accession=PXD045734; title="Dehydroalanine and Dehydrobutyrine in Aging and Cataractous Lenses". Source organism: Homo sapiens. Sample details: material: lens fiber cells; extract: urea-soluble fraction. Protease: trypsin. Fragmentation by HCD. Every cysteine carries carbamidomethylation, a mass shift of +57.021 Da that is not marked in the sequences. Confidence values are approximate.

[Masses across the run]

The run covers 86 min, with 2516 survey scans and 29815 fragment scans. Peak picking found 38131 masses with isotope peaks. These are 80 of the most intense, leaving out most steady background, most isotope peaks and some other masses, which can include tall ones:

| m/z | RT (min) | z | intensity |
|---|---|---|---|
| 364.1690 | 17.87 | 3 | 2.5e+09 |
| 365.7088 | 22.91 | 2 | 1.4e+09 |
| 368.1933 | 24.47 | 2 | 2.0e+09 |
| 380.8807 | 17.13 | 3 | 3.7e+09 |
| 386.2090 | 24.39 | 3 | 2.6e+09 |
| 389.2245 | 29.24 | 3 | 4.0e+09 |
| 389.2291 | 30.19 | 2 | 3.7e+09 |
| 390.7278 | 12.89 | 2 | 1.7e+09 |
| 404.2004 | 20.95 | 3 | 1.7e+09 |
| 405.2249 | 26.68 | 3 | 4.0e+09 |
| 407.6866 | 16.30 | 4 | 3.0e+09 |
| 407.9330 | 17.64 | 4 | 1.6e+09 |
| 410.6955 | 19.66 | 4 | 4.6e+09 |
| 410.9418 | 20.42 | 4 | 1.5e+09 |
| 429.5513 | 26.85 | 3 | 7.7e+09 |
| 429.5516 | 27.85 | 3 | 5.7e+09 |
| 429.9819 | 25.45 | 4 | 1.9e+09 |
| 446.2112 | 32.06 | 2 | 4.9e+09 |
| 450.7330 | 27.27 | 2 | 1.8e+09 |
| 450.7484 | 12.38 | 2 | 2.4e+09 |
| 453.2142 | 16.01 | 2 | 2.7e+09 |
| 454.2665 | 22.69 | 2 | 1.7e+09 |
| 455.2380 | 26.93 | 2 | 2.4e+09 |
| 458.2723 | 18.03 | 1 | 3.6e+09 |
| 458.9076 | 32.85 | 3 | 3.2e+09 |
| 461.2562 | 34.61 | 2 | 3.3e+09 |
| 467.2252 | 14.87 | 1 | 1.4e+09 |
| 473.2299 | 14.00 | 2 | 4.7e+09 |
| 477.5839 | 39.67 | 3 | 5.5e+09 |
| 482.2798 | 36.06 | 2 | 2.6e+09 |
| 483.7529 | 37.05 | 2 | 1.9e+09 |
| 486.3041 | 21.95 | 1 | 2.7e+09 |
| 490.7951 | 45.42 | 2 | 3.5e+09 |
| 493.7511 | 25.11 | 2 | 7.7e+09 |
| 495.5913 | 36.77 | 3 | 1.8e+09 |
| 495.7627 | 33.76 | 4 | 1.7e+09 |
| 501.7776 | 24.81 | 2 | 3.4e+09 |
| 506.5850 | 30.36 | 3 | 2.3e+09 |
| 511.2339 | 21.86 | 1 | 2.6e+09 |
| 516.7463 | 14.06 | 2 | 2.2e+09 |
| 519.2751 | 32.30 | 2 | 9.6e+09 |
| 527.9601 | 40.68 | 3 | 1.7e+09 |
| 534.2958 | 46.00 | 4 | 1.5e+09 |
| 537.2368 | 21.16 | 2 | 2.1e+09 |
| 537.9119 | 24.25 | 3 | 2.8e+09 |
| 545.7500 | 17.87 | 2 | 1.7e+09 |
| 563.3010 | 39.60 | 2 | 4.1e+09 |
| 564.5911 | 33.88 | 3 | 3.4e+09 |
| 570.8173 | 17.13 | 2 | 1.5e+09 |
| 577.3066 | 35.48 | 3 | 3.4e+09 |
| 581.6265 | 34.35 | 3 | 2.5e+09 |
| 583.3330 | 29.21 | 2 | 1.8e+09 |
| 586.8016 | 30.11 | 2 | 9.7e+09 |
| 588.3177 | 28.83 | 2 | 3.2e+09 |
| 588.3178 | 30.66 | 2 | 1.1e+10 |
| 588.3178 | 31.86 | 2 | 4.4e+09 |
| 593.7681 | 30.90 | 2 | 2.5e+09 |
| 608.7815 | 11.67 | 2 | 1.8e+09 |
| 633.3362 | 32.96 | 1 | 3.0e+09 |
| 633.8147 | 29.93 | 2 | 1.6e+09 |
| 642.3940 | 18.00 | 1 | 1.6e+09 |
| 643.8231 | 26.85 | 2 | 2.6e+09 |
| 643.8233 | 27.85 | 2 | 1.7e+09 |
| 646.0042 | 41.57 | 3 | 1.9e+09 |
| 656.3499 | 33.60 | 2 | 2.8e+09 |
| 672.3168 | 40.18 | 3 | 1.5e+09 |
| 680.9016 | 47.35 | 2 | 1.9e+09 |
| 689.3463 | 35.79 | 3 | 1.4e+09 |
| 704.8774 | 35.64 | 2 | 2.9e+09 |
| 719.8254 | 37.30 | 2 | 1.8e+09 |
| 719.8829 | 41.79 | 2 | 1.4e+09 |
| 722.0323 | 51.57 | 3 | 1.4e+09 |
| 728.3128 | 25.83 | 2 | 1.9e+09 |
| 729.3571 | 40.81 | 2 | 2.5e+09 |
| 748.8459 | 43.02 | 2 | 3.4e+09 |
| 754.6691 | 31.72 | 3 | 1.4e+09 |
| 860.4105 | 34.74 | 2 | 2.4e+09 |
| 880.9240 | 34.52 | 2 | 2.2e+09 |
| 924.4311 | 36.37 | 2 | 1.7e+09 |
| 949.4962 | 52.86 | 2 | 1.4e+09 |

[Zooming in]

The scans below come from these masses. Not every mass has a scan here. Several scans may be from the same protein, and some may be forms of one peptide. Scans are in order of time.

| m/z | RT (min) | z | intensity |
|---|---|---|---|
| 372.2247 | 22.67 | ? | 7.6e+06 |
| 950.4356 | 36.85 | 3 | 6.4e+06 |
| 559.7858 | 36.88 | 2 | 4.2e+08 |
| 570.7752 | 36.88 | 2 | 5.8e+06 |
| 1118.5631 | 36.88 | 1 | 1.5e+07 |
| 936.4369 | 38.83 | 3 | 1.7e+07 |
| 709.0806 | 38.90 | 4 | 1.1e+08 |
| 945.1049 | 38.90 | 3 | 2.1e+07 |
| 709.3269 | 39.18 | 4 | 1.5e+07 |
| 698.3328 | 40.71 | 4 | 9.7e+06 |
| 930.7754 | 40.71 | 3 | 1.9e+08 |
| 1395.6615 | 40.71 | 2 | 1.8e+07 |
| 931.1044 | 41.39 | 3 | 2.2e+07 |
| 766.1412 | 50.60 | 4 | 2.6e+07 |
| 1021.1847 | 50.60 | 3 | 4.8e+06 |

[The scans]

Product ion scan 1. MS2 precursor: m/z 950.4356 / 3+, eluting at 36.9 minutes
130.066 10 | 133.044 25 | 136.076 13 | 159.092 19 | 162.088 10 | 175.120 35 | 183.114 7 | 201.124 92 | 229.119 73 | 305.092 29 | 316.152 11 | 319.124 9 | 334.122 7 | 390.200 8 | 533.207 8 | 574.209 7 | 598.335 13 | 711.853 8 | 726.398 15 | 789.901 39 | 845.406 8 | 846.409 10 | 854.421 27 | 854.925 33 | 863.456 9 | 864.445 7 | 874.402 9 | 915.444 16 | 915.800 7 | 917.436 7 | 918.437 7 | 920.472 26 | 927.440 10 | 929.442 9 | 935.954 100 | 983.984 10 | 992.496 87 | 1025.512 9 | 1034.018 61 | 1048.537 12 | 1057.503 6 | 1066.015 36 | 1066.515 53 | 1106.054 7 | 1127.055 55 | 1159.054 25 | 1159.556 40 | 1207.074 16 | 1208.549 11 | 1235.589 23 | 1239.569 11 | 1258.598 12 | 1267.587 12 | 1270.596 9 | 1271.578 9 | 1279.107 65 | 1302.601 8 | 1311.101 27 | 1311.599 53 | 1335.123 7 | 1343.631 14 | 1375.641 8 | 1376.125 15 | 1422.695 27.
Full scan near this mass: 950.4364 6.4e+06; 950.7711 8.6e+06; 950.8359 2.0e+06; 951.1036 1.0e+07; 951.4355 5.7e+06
Explained peaks:
* 935.954 = y14²⁺
* 201.124 = a2
* 992.496 = y15²⁺
* 229.119 = b2
* 1279.107 = y20-CH4SO²⁺
* 1034.018 = y16-CH4SO²⁺
* 1127.055 = y17-CH4SO²⁺
* 1311.599 = y20²⁺+i
* 1066.515 = y16²⁺+i
* 1159.556 = y17²⁺+i
* 789.901 = y12²⁺
* 1066.015 = y16²⁺
* 175.120 = y1
* 854.925 = y13²⁺+i
* 305.092 = internal SGC
* 854.421 = y13²⁺
* 1311.101 = y20²⁺
* 1422.695 = y11
* 920.472 = y7
* 133.044 = imm. C(cam)
* 1159.054 = y17²⁺
* 1235.589 = y19-CH4SO²⁺
* 159.092 = imm. W
* 726.398 = y5
* 136.076 = imm. Y
* 598.335 = y4
* 1267.587 = y19²⁺
* 1048.537 = y8
* 316.152 = b3
* 983.984 = y15-NH3²⁺
* 927.440 = y14-NH3²⁺
* 874.402 = y20³⁺
* 863.456 = y6
* 533.207 = b5
* 1302.601 = y20-NH3²⁺
* 711.853 = y11²⁺
* 334.122 = internal WM[+15.9949]
* 1057.503 = y16-NH3²⁺
Interpretation: VESGCWM[+15.9949]IYERPNYQGHQYFLR (confidence 0.99)
Protein: Gamma-crystallin B (CRYGB, P07316)

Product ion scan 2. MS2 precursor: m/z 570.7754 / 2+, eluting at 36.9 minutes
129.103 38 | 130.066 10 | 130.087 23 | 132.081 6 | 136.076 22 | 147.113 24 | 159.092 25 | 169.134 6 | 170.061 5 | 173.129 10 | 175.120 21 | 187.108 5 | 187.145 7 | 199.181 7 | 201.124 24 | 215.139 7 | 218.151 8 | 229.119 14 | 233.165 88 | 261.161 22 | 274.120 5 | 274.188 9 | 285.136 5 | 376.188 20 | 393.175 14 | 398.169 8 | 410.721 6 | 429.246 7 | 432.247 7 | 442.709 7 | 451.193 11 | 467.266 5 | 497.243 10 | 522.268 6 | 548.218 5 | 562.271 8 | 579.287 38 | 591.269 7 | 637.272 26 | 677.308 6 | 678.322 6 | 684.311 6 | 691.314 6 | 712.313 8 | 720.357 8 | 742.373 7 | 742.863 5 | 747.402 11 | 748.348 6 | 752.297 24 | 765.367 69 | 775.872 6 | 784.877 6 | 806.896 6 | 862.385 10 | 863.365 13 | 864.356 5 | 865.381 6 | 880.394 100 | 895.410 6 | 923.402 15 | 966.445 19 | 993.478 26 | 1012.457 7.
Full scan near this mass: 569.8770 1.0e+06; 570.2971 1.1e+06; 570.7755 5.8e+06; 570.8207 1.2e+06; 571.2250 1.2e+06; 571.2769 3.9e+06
Explained peaks: no assignments
Interpretation: unidentified

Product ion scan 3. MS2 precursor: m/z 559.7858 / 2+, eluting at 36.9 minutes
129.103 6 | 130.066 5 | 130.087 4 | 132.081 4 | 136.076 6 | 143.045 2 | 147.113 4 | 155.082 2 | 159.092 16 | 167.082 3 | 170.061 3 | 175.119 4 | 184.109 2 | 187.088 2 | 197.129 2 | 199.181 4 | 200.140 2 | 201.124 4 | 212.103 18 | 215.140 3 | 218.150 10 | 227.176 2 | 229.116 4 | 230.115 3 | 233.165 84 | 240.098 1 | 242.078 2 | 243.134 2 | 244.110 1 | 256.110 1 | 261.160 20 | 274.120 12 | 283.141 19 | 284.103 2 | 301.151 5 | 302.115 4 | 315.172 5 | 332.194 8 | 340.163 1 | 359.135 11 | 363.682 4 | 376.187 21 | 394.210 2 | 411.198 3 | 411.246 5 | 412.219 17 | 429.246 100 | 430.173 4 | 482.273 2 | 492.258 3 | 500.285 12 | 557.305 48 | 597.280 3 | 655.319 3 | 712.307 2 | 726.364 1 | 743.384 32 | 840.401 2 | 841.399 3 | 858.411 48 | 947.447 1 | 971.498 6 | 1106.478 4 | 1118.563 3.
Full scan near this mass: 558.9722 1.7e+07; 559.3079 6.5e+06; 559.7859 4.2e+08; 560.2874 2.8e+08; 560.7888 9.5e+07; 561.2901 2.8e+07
Explained peaks:
* 429.246 = y4
* 233.165 = a2
* 557.305 = y6
* 858.411 = y8
* 743.384 = y7
* 376.187 = b3
* 261.160 = b2
* 283.141 = internal APN
* 212.103 = internal PN
* 412.219 = y4-NH3
* 159.092 = imm. W
* 274.120 = internal DW-CO
* 500.285 = y5
* 359.135 = internal DWG
* 218.150 = y2
* 332.194 = y3
* 129.103 = y1-H2O
* 971.498 = y9
* 302.115 = internal DW
* 363.682 = y7-NH3²⁺
* 147.113 = y1
* 201.124 = y2-NH3
* 130.087 = y1-NH3
* 430.173 = internal DWGA
* 1118.563 = p
* 840.401 = y8-H2O
* 184.109 = internal PN-CO
* 200.140 = y2-H2O
* 726.364 = y7-NH3
* 244.110 = internal WG
* 340.163 = internal GAPN
Interpretation: FLDWGAPNAK (confidence 0.99)
Protein: Gamma-crystallin B (CRYGB, P07316)

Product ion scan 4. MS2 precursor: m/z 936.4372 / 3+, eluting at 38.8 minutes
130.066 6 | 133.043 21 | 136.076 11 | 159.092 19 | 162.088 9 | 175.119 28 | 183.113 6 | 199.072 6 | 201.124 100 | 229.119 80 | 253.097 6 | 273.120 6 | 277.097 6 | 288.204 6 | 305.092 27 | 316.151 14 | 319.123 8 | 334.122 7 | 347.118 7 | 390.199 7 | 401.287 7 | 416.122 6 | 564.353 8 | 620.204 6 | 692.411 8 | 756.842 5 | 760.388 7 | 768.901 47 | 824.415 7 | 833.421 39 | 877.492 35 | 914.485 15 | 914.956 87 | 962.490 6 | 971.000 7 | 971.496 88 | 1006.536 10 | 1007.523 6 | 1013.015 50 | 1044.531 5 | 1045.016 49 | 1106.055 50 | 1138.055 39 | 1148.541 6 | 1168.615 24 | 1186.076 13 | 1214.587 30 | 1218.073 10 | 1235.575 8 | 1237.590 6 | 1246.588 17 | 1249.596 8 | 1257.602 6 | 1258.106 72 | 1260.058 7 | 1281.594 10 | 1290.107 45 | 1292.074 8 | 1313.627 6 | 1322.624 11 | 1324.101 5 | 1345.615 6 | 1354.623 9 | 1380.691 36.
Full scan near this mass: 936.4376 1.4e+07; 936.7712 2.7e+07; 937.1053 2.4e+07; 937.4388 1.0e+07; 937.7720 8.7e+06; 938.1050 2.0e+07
Explained peaks:
* 201.124 = a2
* 971.496 = y15²⁺
* 914.956 = y14²⁺
* 229.119 = b2
* 1258.106 = y20-CH4SO²⁺
* 1013.015 = y16-CH4SO²⁺
* 1106.055 = y17-CH4SO²⁺
* 1045.016 = y16²⁺
* 768.901 = y12²⁺
* 1290.107 = y20²⁺
* 833.421 = y13²⁺
* 1138.055 = y17²⁺
* 1380.691 = y11
* 877.492 = y7
* 1214.587 = y19-CH4SO²⁺
* 175.119 = y1
* 305.092 = internal SGC
* 1168.615 = y9
* 133.043 = imm. C(cam)
* 159.092 = imm. W
* 1246.588 = y19²⁺
* 316.151 = b3
* 1186.076 = y18-CH4SO²⁺
* 136.076 = imm. Y
* 1322.624 = y21-CH4SO²⁺
* 1281.594 = y20-NH3²⁺
* 1218.073 = y18²⁺
* 1354.623 = y21²⁺
* 564.353 = y4
* 692.411 = y5
* 319.123 = internal CW-CO
* 760.388 = y12-NH3²⁺
* 824.415 = y13-H2O²⁺
* 334.122 = internal WM[+15.9949]
* 347.118 = internal CW
* 401.287 = y3
* 962.490 = y15-H2O²⁺
* 288.204 = y2
* 1345.615 = y21-H2O²⁺
Interpretation: VESGCWM[+15.9949]LYERPN[+0.9840]YQGQQYLLR (confidence 0.80); VESGCWM[+15.9949]LYERPNYQ[+0.9840]GQQYLLR (confidence 0.20)
Protein: Gamma-crystallin C (CRYGC, P07315)

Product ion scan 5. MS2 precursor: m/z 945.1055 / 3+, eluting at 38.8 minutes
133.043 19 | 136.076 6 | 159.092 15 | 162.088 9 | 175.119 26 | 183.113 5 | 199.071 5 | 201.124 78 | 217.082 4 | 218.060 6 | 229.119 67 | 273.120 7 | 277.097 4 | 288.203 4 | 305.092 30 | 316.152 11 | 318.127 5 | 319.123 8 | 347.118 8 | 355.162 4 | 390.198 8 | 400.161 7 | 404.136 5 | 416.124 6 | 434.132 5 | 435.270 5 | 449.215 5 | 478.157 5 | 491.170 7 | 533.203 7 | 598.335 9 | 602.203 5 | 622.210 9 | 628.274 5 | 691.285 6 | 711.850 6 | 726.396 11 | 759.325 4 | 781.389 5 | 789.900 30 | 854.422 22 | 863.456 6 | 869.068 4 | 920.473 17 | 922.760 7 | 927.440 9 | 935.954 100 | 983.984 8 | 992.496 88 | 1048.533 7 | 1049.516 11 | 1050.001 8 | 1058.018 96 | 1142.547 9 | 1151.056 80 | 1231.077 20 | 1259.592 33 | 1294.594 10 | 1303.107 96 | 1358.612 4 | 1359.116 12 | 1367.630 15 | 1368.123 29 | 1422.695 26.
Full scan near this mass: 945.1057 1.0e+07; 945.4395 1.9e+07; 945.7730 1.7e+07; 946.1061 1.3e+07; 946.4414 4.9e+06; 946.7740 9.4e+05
Relative to scan 1, the neutral mass is about 15.99 Da lighter. Recurring here: scan 1's y7, y8, y11, y11²⁺, y12²⁺, y13²⁺, y14²⁺ and y15²⁺. Moved by the same mass, divided by the ion's charge: scan 1's y16²⁺ to 1058.018, y17²⁺ to 1151.056, y19²⁺ to 1259.592, y20²⁺ to 1303.107, y20³⁺ to 869.068.
Explained peaks:
* 935.954 = y14²⁺
* 1058.018 = y16²⁺
* 1303.107 = y20²⁺
* 992.496 = y15²⁺
* 1151.056 = y17²⁺
* 201.124 = a2
* 229.119 = b2
* 1259.592 = y19²⁺
* 789.900 = y12²⁺
* 305.092 = internal SGC
* 1368.123 = y21²⁺+i
* 1422.695 = y11
* 175.119 = y1
* 854.422 = y13²⁺
* 1231.077 = y18²⁺
* 133.043 = imm. C(cam)
* 920.473 = y7
* 159.092 = imm. W
* 1367.630 = y21²⁺
* 1359.116 = y21-NH3²⁺
* 316.152 = b3
* 726.396 = y5
* 1294.594 = y20-NH3²⁺
* 927.440 = y14-NH3²⁺
* 1142.547 = y17-NH3²⁺
* 598.335 = y4
* 347.118 = internal CW
* 319.123 = internal CW-CO
* 983.984 = y15-NH3²⁺
* 491.170 = internal SGCW
* 1048.533 = y8
* 533.203 = b5
* 136.076 = imm. Y
* 711.850 = y11²⁺
* 863.456 = y6
* 218.060 = internal GC
* 781.389 = y12-NH3²⁺
* 318.127 = internal WM
* 449.215 = internal YER
* 434.132 = internal ESGC
* 199.071 = internal ES-H2O
* 478.157 = internal CWM
* 435.270 = y3
* 355.162 = b4-H2O
* 1358.612 = y21-H2O²⁺
* 869.068 = y20³⁺
* 288.203 = y2
* 217.082 = internal ES
Interpretation: VESGCWMIYERPNYQGHQYFLR (confidence 0.99)
Protein: Gamma-crystallin B (CRYGB, P07316)

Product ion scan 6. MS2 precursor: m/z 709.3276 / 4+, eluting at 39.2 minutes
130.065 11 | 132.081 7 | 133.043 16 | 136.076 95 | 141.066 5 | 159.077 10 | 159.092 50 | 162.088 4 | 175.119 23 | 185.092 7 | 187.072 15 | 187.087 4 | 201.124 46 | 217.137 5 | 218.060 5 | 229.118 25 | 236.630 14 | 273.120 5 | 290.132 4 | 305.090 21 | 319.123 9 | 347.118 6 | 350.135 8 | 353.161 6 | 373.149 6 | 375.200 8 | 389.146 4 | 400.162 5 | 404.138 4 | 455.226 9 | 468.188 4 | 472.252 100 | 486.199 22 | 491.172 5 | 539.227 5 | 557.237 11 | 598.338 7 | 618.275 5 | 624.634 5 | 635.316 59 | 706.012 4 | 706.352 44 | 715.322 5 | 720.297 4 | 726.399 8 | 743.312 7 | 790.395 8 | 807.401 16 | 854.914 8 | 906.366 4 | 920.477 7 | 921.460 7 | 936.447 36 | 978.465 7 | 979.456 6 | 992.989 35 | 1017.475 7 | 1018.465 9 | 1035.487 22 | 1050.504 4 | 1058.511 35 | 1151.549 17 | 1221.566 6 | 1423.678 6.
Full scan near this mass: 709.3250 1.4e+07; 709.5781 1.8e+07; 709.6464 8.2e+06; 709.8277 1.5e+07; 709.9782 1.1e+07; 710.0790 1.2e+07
Relative to scan 5, the neutral mass is about 0.99 Da heavier. Shared peaks include that scan's b2, y1, y4, y5 and y7. Shifted by that mass, divided by the ion's charge: scan 5's y11 to 1423.678, y12²⁺ to 790.395, y13²⁺ to 854.914, y14²⁺ to 936.447, y15²⁺ to 992.989.
Explained peaks:
* 136.076 = imm. Y
* 159.092 = imm. W
* 201.124 = a2
* 936.447 = y14²⁺
* 992.989 = y15²⁺
* 1058.511 = y16²⁺
* 229.118 = b2
* 175.119 = y1
* 305.090 = internal SGC
* 1151.549 = y17²⁺
* 133.043 = imm. C(cam)
* 319.123 = internal CW-CO
* 726.399 = y5
* 790.395 = y12²⁺
* 854.914 = y13²⁺
* 920.477 = y7
* 598.338 = y4
* 347.118 = internal CW
* 1423.678 = y11
* 624.634 = y14³⁺
* 491.172 = internal SGCW
* 218.060 = internal GC
* 706.012 = y16³⁺
* 404.138 = internal GCW
Interpretation: VESGCWMIYERPN[+0.9840]YQGHQYFLR (confidence 0.50); VESGCWMIYERPNYQ[+0.9840]GHQYFLR (confidence 0.40)
Protein: Gamma-crystallin B (CRYGB, P07316)

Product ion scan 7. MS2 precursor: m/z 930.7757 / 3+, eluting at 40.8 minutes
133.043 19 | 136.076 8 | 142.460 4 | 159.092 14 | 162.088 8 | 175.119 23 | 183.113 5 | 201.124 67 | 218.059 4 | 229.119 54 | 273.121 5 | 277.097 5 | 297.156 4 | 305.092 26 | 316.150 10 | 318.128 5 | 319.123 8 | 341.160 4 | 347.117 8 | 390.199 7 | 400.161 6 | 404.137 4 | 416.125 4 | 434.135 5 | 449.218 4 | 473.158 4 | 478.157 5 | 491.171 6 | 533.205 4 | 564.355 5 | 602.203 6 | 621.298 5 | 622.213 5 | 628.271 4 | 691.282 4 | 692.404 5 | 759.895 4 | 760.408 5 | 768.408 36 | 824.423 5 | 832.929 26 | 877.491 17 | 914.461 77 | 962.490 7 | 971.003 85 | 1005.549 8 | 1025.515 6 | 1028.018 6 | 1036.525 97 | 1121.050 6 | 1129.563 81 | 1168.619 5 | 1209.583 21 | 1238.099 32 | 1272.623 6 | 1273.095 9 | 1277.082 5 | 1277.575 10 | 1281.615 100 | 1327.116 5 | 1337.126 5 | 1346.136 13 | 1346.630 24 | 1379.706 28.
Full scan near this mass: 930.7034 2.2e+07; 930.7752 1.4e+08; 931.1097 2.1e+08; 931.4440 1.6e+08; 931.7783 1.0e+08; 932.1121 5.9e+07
Explained peaks:
* 1281.615 = y20²⁺
* 1036.525 = y16²⁺
* 971.003 = y15²⁺
* 1129.563 = y17²⁺
* 914.461 = y14²⁺
* 201.124 = a2
* 229.119 = b2
* 768.408 = y12²⁺
* 1238.099 = y19²⁺
* 1379.706 = y11
* 305.092 = internal SGC
* 832.929 = y13²⁺
* 1346.630 = y21²⁺+i
* 175.119 = y1
* 1209.583 = y18²⁺
* 133.043 = imm. C(cam)
* 877.491 = y7
* 159.092 = imm. W
* 1346.136 = y21²⁺
* 316.150 = b3
* 1273.095 = y20-NH3²⁺
* 347.117 = internal CW
* 1005.549 = y8
* 319.123 = internal CW-CO
* 136.076 = imm. Y
* 962.490 = y15-NH3²⁺
* 1028.018 = y16-NH3²⁺
* 1121.050 = y17-NH3²⁺
* 491.171 = internal SGCW
* 564.355 = y4
* 318.128 = internal WM
* 478.157 = internal CWM
* 1168.619 = y9
* 434.135 = internal ESGC
* 1337.126 = y21-H2O²⁺
* 692.404 = y5
* 824.423 = y13-NH3²⁺
* 449.218 = internal YER
* 218.059 = internal GC
* 533.205 = b5
* 404.137 = internal GCW
* 759.895 = y12-NH3²⁺
Interpretation: VESGCWMLYERPNYQGQQYLLR (confidence 0.99)
Protein: Gamma-crystallin C (CRYGC, P07315)

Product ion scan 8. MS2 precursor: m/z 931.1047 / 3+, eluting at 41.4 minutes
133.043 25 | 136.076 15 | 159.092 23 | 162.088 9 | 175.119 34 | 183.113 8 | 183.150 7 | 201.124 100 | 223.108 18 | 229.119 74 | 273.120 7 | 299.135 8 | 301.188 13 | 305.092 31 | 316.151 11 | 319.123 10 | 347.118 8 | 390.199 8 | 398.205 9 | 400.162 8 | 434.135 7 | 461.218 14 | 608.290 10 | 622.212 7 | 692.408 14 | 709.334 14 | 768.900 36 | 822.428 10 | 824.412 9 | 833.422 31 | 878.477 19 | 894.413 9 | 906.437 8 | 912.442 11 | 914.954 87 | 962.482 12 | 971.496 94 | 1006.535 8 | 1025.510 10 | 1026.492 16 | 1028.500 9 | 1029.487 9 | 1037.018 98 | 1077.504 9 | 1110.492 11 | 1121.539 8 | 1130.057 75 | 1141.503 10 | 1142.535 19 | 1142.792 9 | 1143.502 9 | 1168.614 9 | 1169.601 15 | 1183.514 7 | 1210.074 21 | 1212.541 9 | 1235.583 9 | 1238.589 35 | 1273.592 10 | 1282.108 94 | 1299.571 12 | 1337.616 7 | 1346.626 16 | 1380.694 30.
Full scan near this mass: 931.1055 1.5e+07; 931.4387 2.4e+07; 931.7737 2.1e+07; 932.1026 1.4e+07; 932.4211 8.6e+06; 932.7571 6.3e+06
Compared with scan 7, the neutral mass is about 0.99 Da heavier. The peaks in common include scan 7's b2, b3, y1 and y5. Shifted by that mass, divided by the ion's charge: that scan's y7 to 878.477, y8 to 1006.535, y9 to 1169.601, y11 to 1380.694, y12²⁺ to 768.900.
Explained peaks:
* 201.124 = a2
* 1037.018 = y16²⁺
* 971.496 = y15²⁺
* 1282.108 = y20²⁺
* 914.954 = y14²⁺
* 1130.057 = y17²⁺
* 229.119 = b2
* 768.900 = y12²⁺
* 1238.589 = y19²⁺
* 175.119 = y1
* 833.422 = y13²⁺
* 305.092 = internal SGC
* 1380.694 = y11
* 133.043 = imm. C(cam)
* 159.092 = imm. W
* 1210.074 = y18²⁺
* 878.477 = y7
* 1346.626 = y21²⁺
* 136.076 = imm. Y
* 1169.601 = y9
* 692.408 = y5
* 316.151 = b3
* 1273.592 = y20-NH3²⁺
* 319.123 = internal CW-CO
* 1028.500 = y16-NH3²⁺
* 824.412 = y13-H2O²⁺
* 1006.535 = y8
* 906.437 = y14-NH3²⁺
* 347.118 = internal CW
* 1121.539 = y17-NH3²⁺
* 1337.616 = y21-H2O²⁺
* 434.135 = internal ESGC
Interpretation: VESGCWMLYERPNYQGQ[+0.9840]QYLLR (confidence 0.95)
Protein: Gamma-crystallin C (CRYGC, P07315)

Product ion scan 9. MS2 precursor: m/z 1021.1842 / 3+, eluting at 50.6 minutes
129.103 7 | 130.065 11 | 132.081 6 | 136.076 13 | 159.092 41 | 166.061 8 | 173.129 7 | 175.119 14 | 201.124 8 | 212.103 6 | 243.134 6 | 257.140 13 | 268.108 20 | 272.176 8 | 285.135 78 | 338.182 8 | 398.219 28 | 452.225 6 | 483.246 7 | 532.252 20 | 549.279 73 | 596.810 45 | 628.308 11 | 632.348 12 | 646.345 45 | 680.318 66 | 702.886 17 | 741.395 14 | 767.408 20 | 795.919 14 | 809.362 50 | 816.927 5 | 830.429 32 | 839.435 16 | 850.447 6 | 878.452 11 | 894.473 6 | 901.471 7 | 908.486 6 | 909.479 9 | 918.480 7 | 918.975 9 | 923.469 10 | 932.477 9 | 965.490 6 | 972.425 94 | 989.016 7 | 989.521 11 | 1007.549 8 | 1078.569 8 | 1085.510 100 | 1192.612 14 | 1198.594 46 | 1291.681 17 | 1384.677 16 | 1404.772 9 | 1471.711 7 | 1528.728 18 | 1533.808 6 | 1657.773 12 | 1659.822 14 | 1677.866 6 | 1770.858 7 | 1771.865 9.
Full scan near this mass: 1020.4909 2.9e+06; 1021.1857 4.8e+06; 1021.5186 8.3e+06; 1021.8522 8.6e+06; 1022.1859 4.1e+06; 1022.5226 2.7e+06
Explained peaks:
* 1085.510 = y8
* 972.425 = y7
* 285.135 = b2
* 549.279 = y4
* 680.318 = y5
* 809.362 = y6
* 1198.594 = y9
* 596.810 = b10²⁺
* 646.345 = b11²⁺
* 159.092 = imm. W
* 830.429 = b15-H2O²⁺
* 398.219 = b3
* 767.408 = b13²⁺
* 532.252 = y4-NH3
* 1528.728 = y12
* 1291.681 = b11
* 702.886 = b12²⁺
* 839.435 = b15²⁺
* 1384.677 = y10
* 175.119 = y1
* 741.395 = b6
* 795.919 = b14²⁺
* 1192.612 = b10
* 136.076 = imm. Y
* 257.140 = a2
* 1657.773 = y13
* 989.521 = b17²⁺+i
* 628.308 = b5
* 878.452 = b7
* 923.469 = b16-H2O²⁺
* 932.477 = b16²⁺
* 1404.772 = b12
* 1771.865 = y14+i
* 201.124 = internal SL
* 1078.569 = b9
* 338.182 = y2
* 173.129 = internal SL-CO
* 1471.711 = y11
* 1770.858 = y14
* 483.246 = b8²⁺
* 989.016 = b17²⁺
* 965.490 = b8
* 452.225 = y3
* 212.103 = internal PN
* 1533.808 = b13
* 1677.866 = b15
* 243.134 = internal EI
Interpretation: FHLTEIHSLNVLEGSWILYEMPNYR (confidence 0.99)
Protein: Gamma-crystallin B (CRYGB, P07316)

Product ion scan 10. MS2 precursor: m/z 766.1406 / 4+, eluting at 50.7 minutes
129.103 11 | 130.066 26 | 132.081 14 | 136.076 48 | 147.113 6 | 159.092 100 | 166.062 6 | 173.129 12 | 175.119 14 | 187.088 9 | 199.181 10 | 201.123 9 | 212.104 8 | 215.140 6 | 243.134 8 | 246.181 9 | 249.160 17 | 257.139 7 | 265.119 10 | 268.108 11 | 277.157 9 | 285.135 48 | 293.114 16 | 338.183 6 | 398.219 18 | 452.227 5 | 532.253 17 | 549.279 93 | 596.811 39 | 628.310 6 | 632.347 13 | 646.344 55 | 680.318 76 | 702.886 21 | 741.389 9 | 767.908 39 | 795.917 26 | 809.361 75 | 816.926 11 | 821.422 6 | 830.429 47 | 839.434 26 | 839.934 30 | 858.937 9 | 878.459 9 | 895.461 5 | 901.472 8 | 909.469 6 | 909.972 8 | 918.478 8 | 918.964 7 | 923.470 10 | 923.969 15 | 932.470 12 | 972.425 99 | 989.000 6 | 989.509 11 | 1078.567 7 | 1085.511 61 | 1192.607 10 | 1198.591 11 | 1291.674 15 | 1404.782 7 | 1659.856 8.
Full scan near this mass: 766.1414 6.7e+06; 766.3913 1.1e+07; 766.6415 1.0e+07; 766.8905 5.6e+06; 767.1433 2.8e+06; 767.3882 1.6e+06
Same neutral mass as scan 9, in a different charge state and at about the same time. Recurring here: scan 9's y2, y3, y4, y5, y6, y7, y8 and y9.
Explained peaks:
* 159.092 = imm. W
* 972.425 = y7
* 549.279 = y4
* 680.318 = y5
* 809.361 = y6
* 1085.511 = y8
* 646.344 = b11²⁺
* 136.076 = imm. Y
* 285.135 = b2
* 830.429 = b15-H2O²⁺
* 596.811 = b10²⁺
* 839.934 = b15²⁺+i
* 839.434 = b15²⁺
* 795.917 = b14²⁺
* 702.886 = b12²⁺
* 398.219 = b3
* 532.253 = y4-NH3
* 249.160 = internal LY-CO
* 293.114 = internal YE
* 923.969 = b16-NH3²⁺
* 1291.674 = b11
* 175.119 = y1
* 173.129 = internal SL-CO
* 932.470 = b16²⁺
* 1198.591 = y9
* 1192.607 = b10
* 923.470 = b16-H2O²⁺
* 265.119 = internal YE-CO
* 741.389 = b6
* 277.157 = internal LY
* 878.459 = b7
* 201.123 = internal SL
* 1659.856 = b15-H2O
* 243.134 = internal EI
* 212.104 = internal PN
* 1078.567 = b9
* 257.139 = a2
* 628.310 = b5
* 338.183 = y2
* 215.140 = internal LT
* 452.227 = y3
Interpretation: FHLTEIHSLNVLEGSWILYEMPNYR (confidence 0.99)
Protein: Gamma-crystallin B (CRYGB, P07316)

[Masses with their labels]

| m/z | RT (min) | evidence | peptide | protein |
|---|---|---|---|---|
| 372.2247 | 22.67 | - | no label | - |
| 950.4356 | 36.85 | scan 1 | VESGCWM[+15.9949]IYERPNYQGHQYFLR | CRYGB |
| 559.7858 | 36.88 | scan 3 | FLDWGAPNAK | CRYGB |
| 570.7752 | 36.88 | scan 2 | no label | - |
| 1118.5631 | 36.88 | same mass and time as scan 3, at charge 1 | FLDWGAPNAK | CRYGB |
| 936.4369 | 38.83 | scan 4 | VESGCWM[+15.9949]LYERPN[+0.9840]YQGQQYLLR (site uncertain) | CRYGC |
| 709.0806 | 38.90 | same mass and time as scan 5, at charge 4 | VESGCWMIYERPNYQGHQYFLR | CRYGB |
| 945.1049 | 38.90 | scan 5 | VESGCWMIYERPNYQGHQYFLR | CRYGB |
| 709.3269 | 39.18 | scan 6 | VESGCWMIYERPN[+0.9840]YQGHQYFLR (site uncertain) | CRYGB |
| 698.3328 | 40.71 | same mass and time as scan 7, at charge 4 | VESGCWMLYERPNYQGQQYLLR | CRYGC |
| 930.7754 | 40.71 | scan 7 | VESGCWMLYERPNYQGQQYLLR | CRYGC |
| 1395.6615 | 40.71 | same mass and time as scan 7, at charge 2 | VESGCWMLYERPNYQGQQYLLR | CRYGC |
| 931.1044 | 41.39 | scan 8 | VESGCWMLYERPNYQGQ[+0.9840]QYLLR | CRYGC |
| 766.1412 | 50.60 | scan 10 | FHLTEIHSLNVLEGSWILYEMPNYR | CRYGB |
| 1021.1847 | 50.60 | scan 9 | FHLTEIHSLNVLEGSWILYEMPNYR | CRYGB |

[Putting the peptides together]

- Scans 1, 3, 5, 6, 9 and 10: 3 peptides of Gamma-crystallin B (CRYGB, P07316). These scans cover residues 38-59, 117-141 and 155-164 of its 175 residues.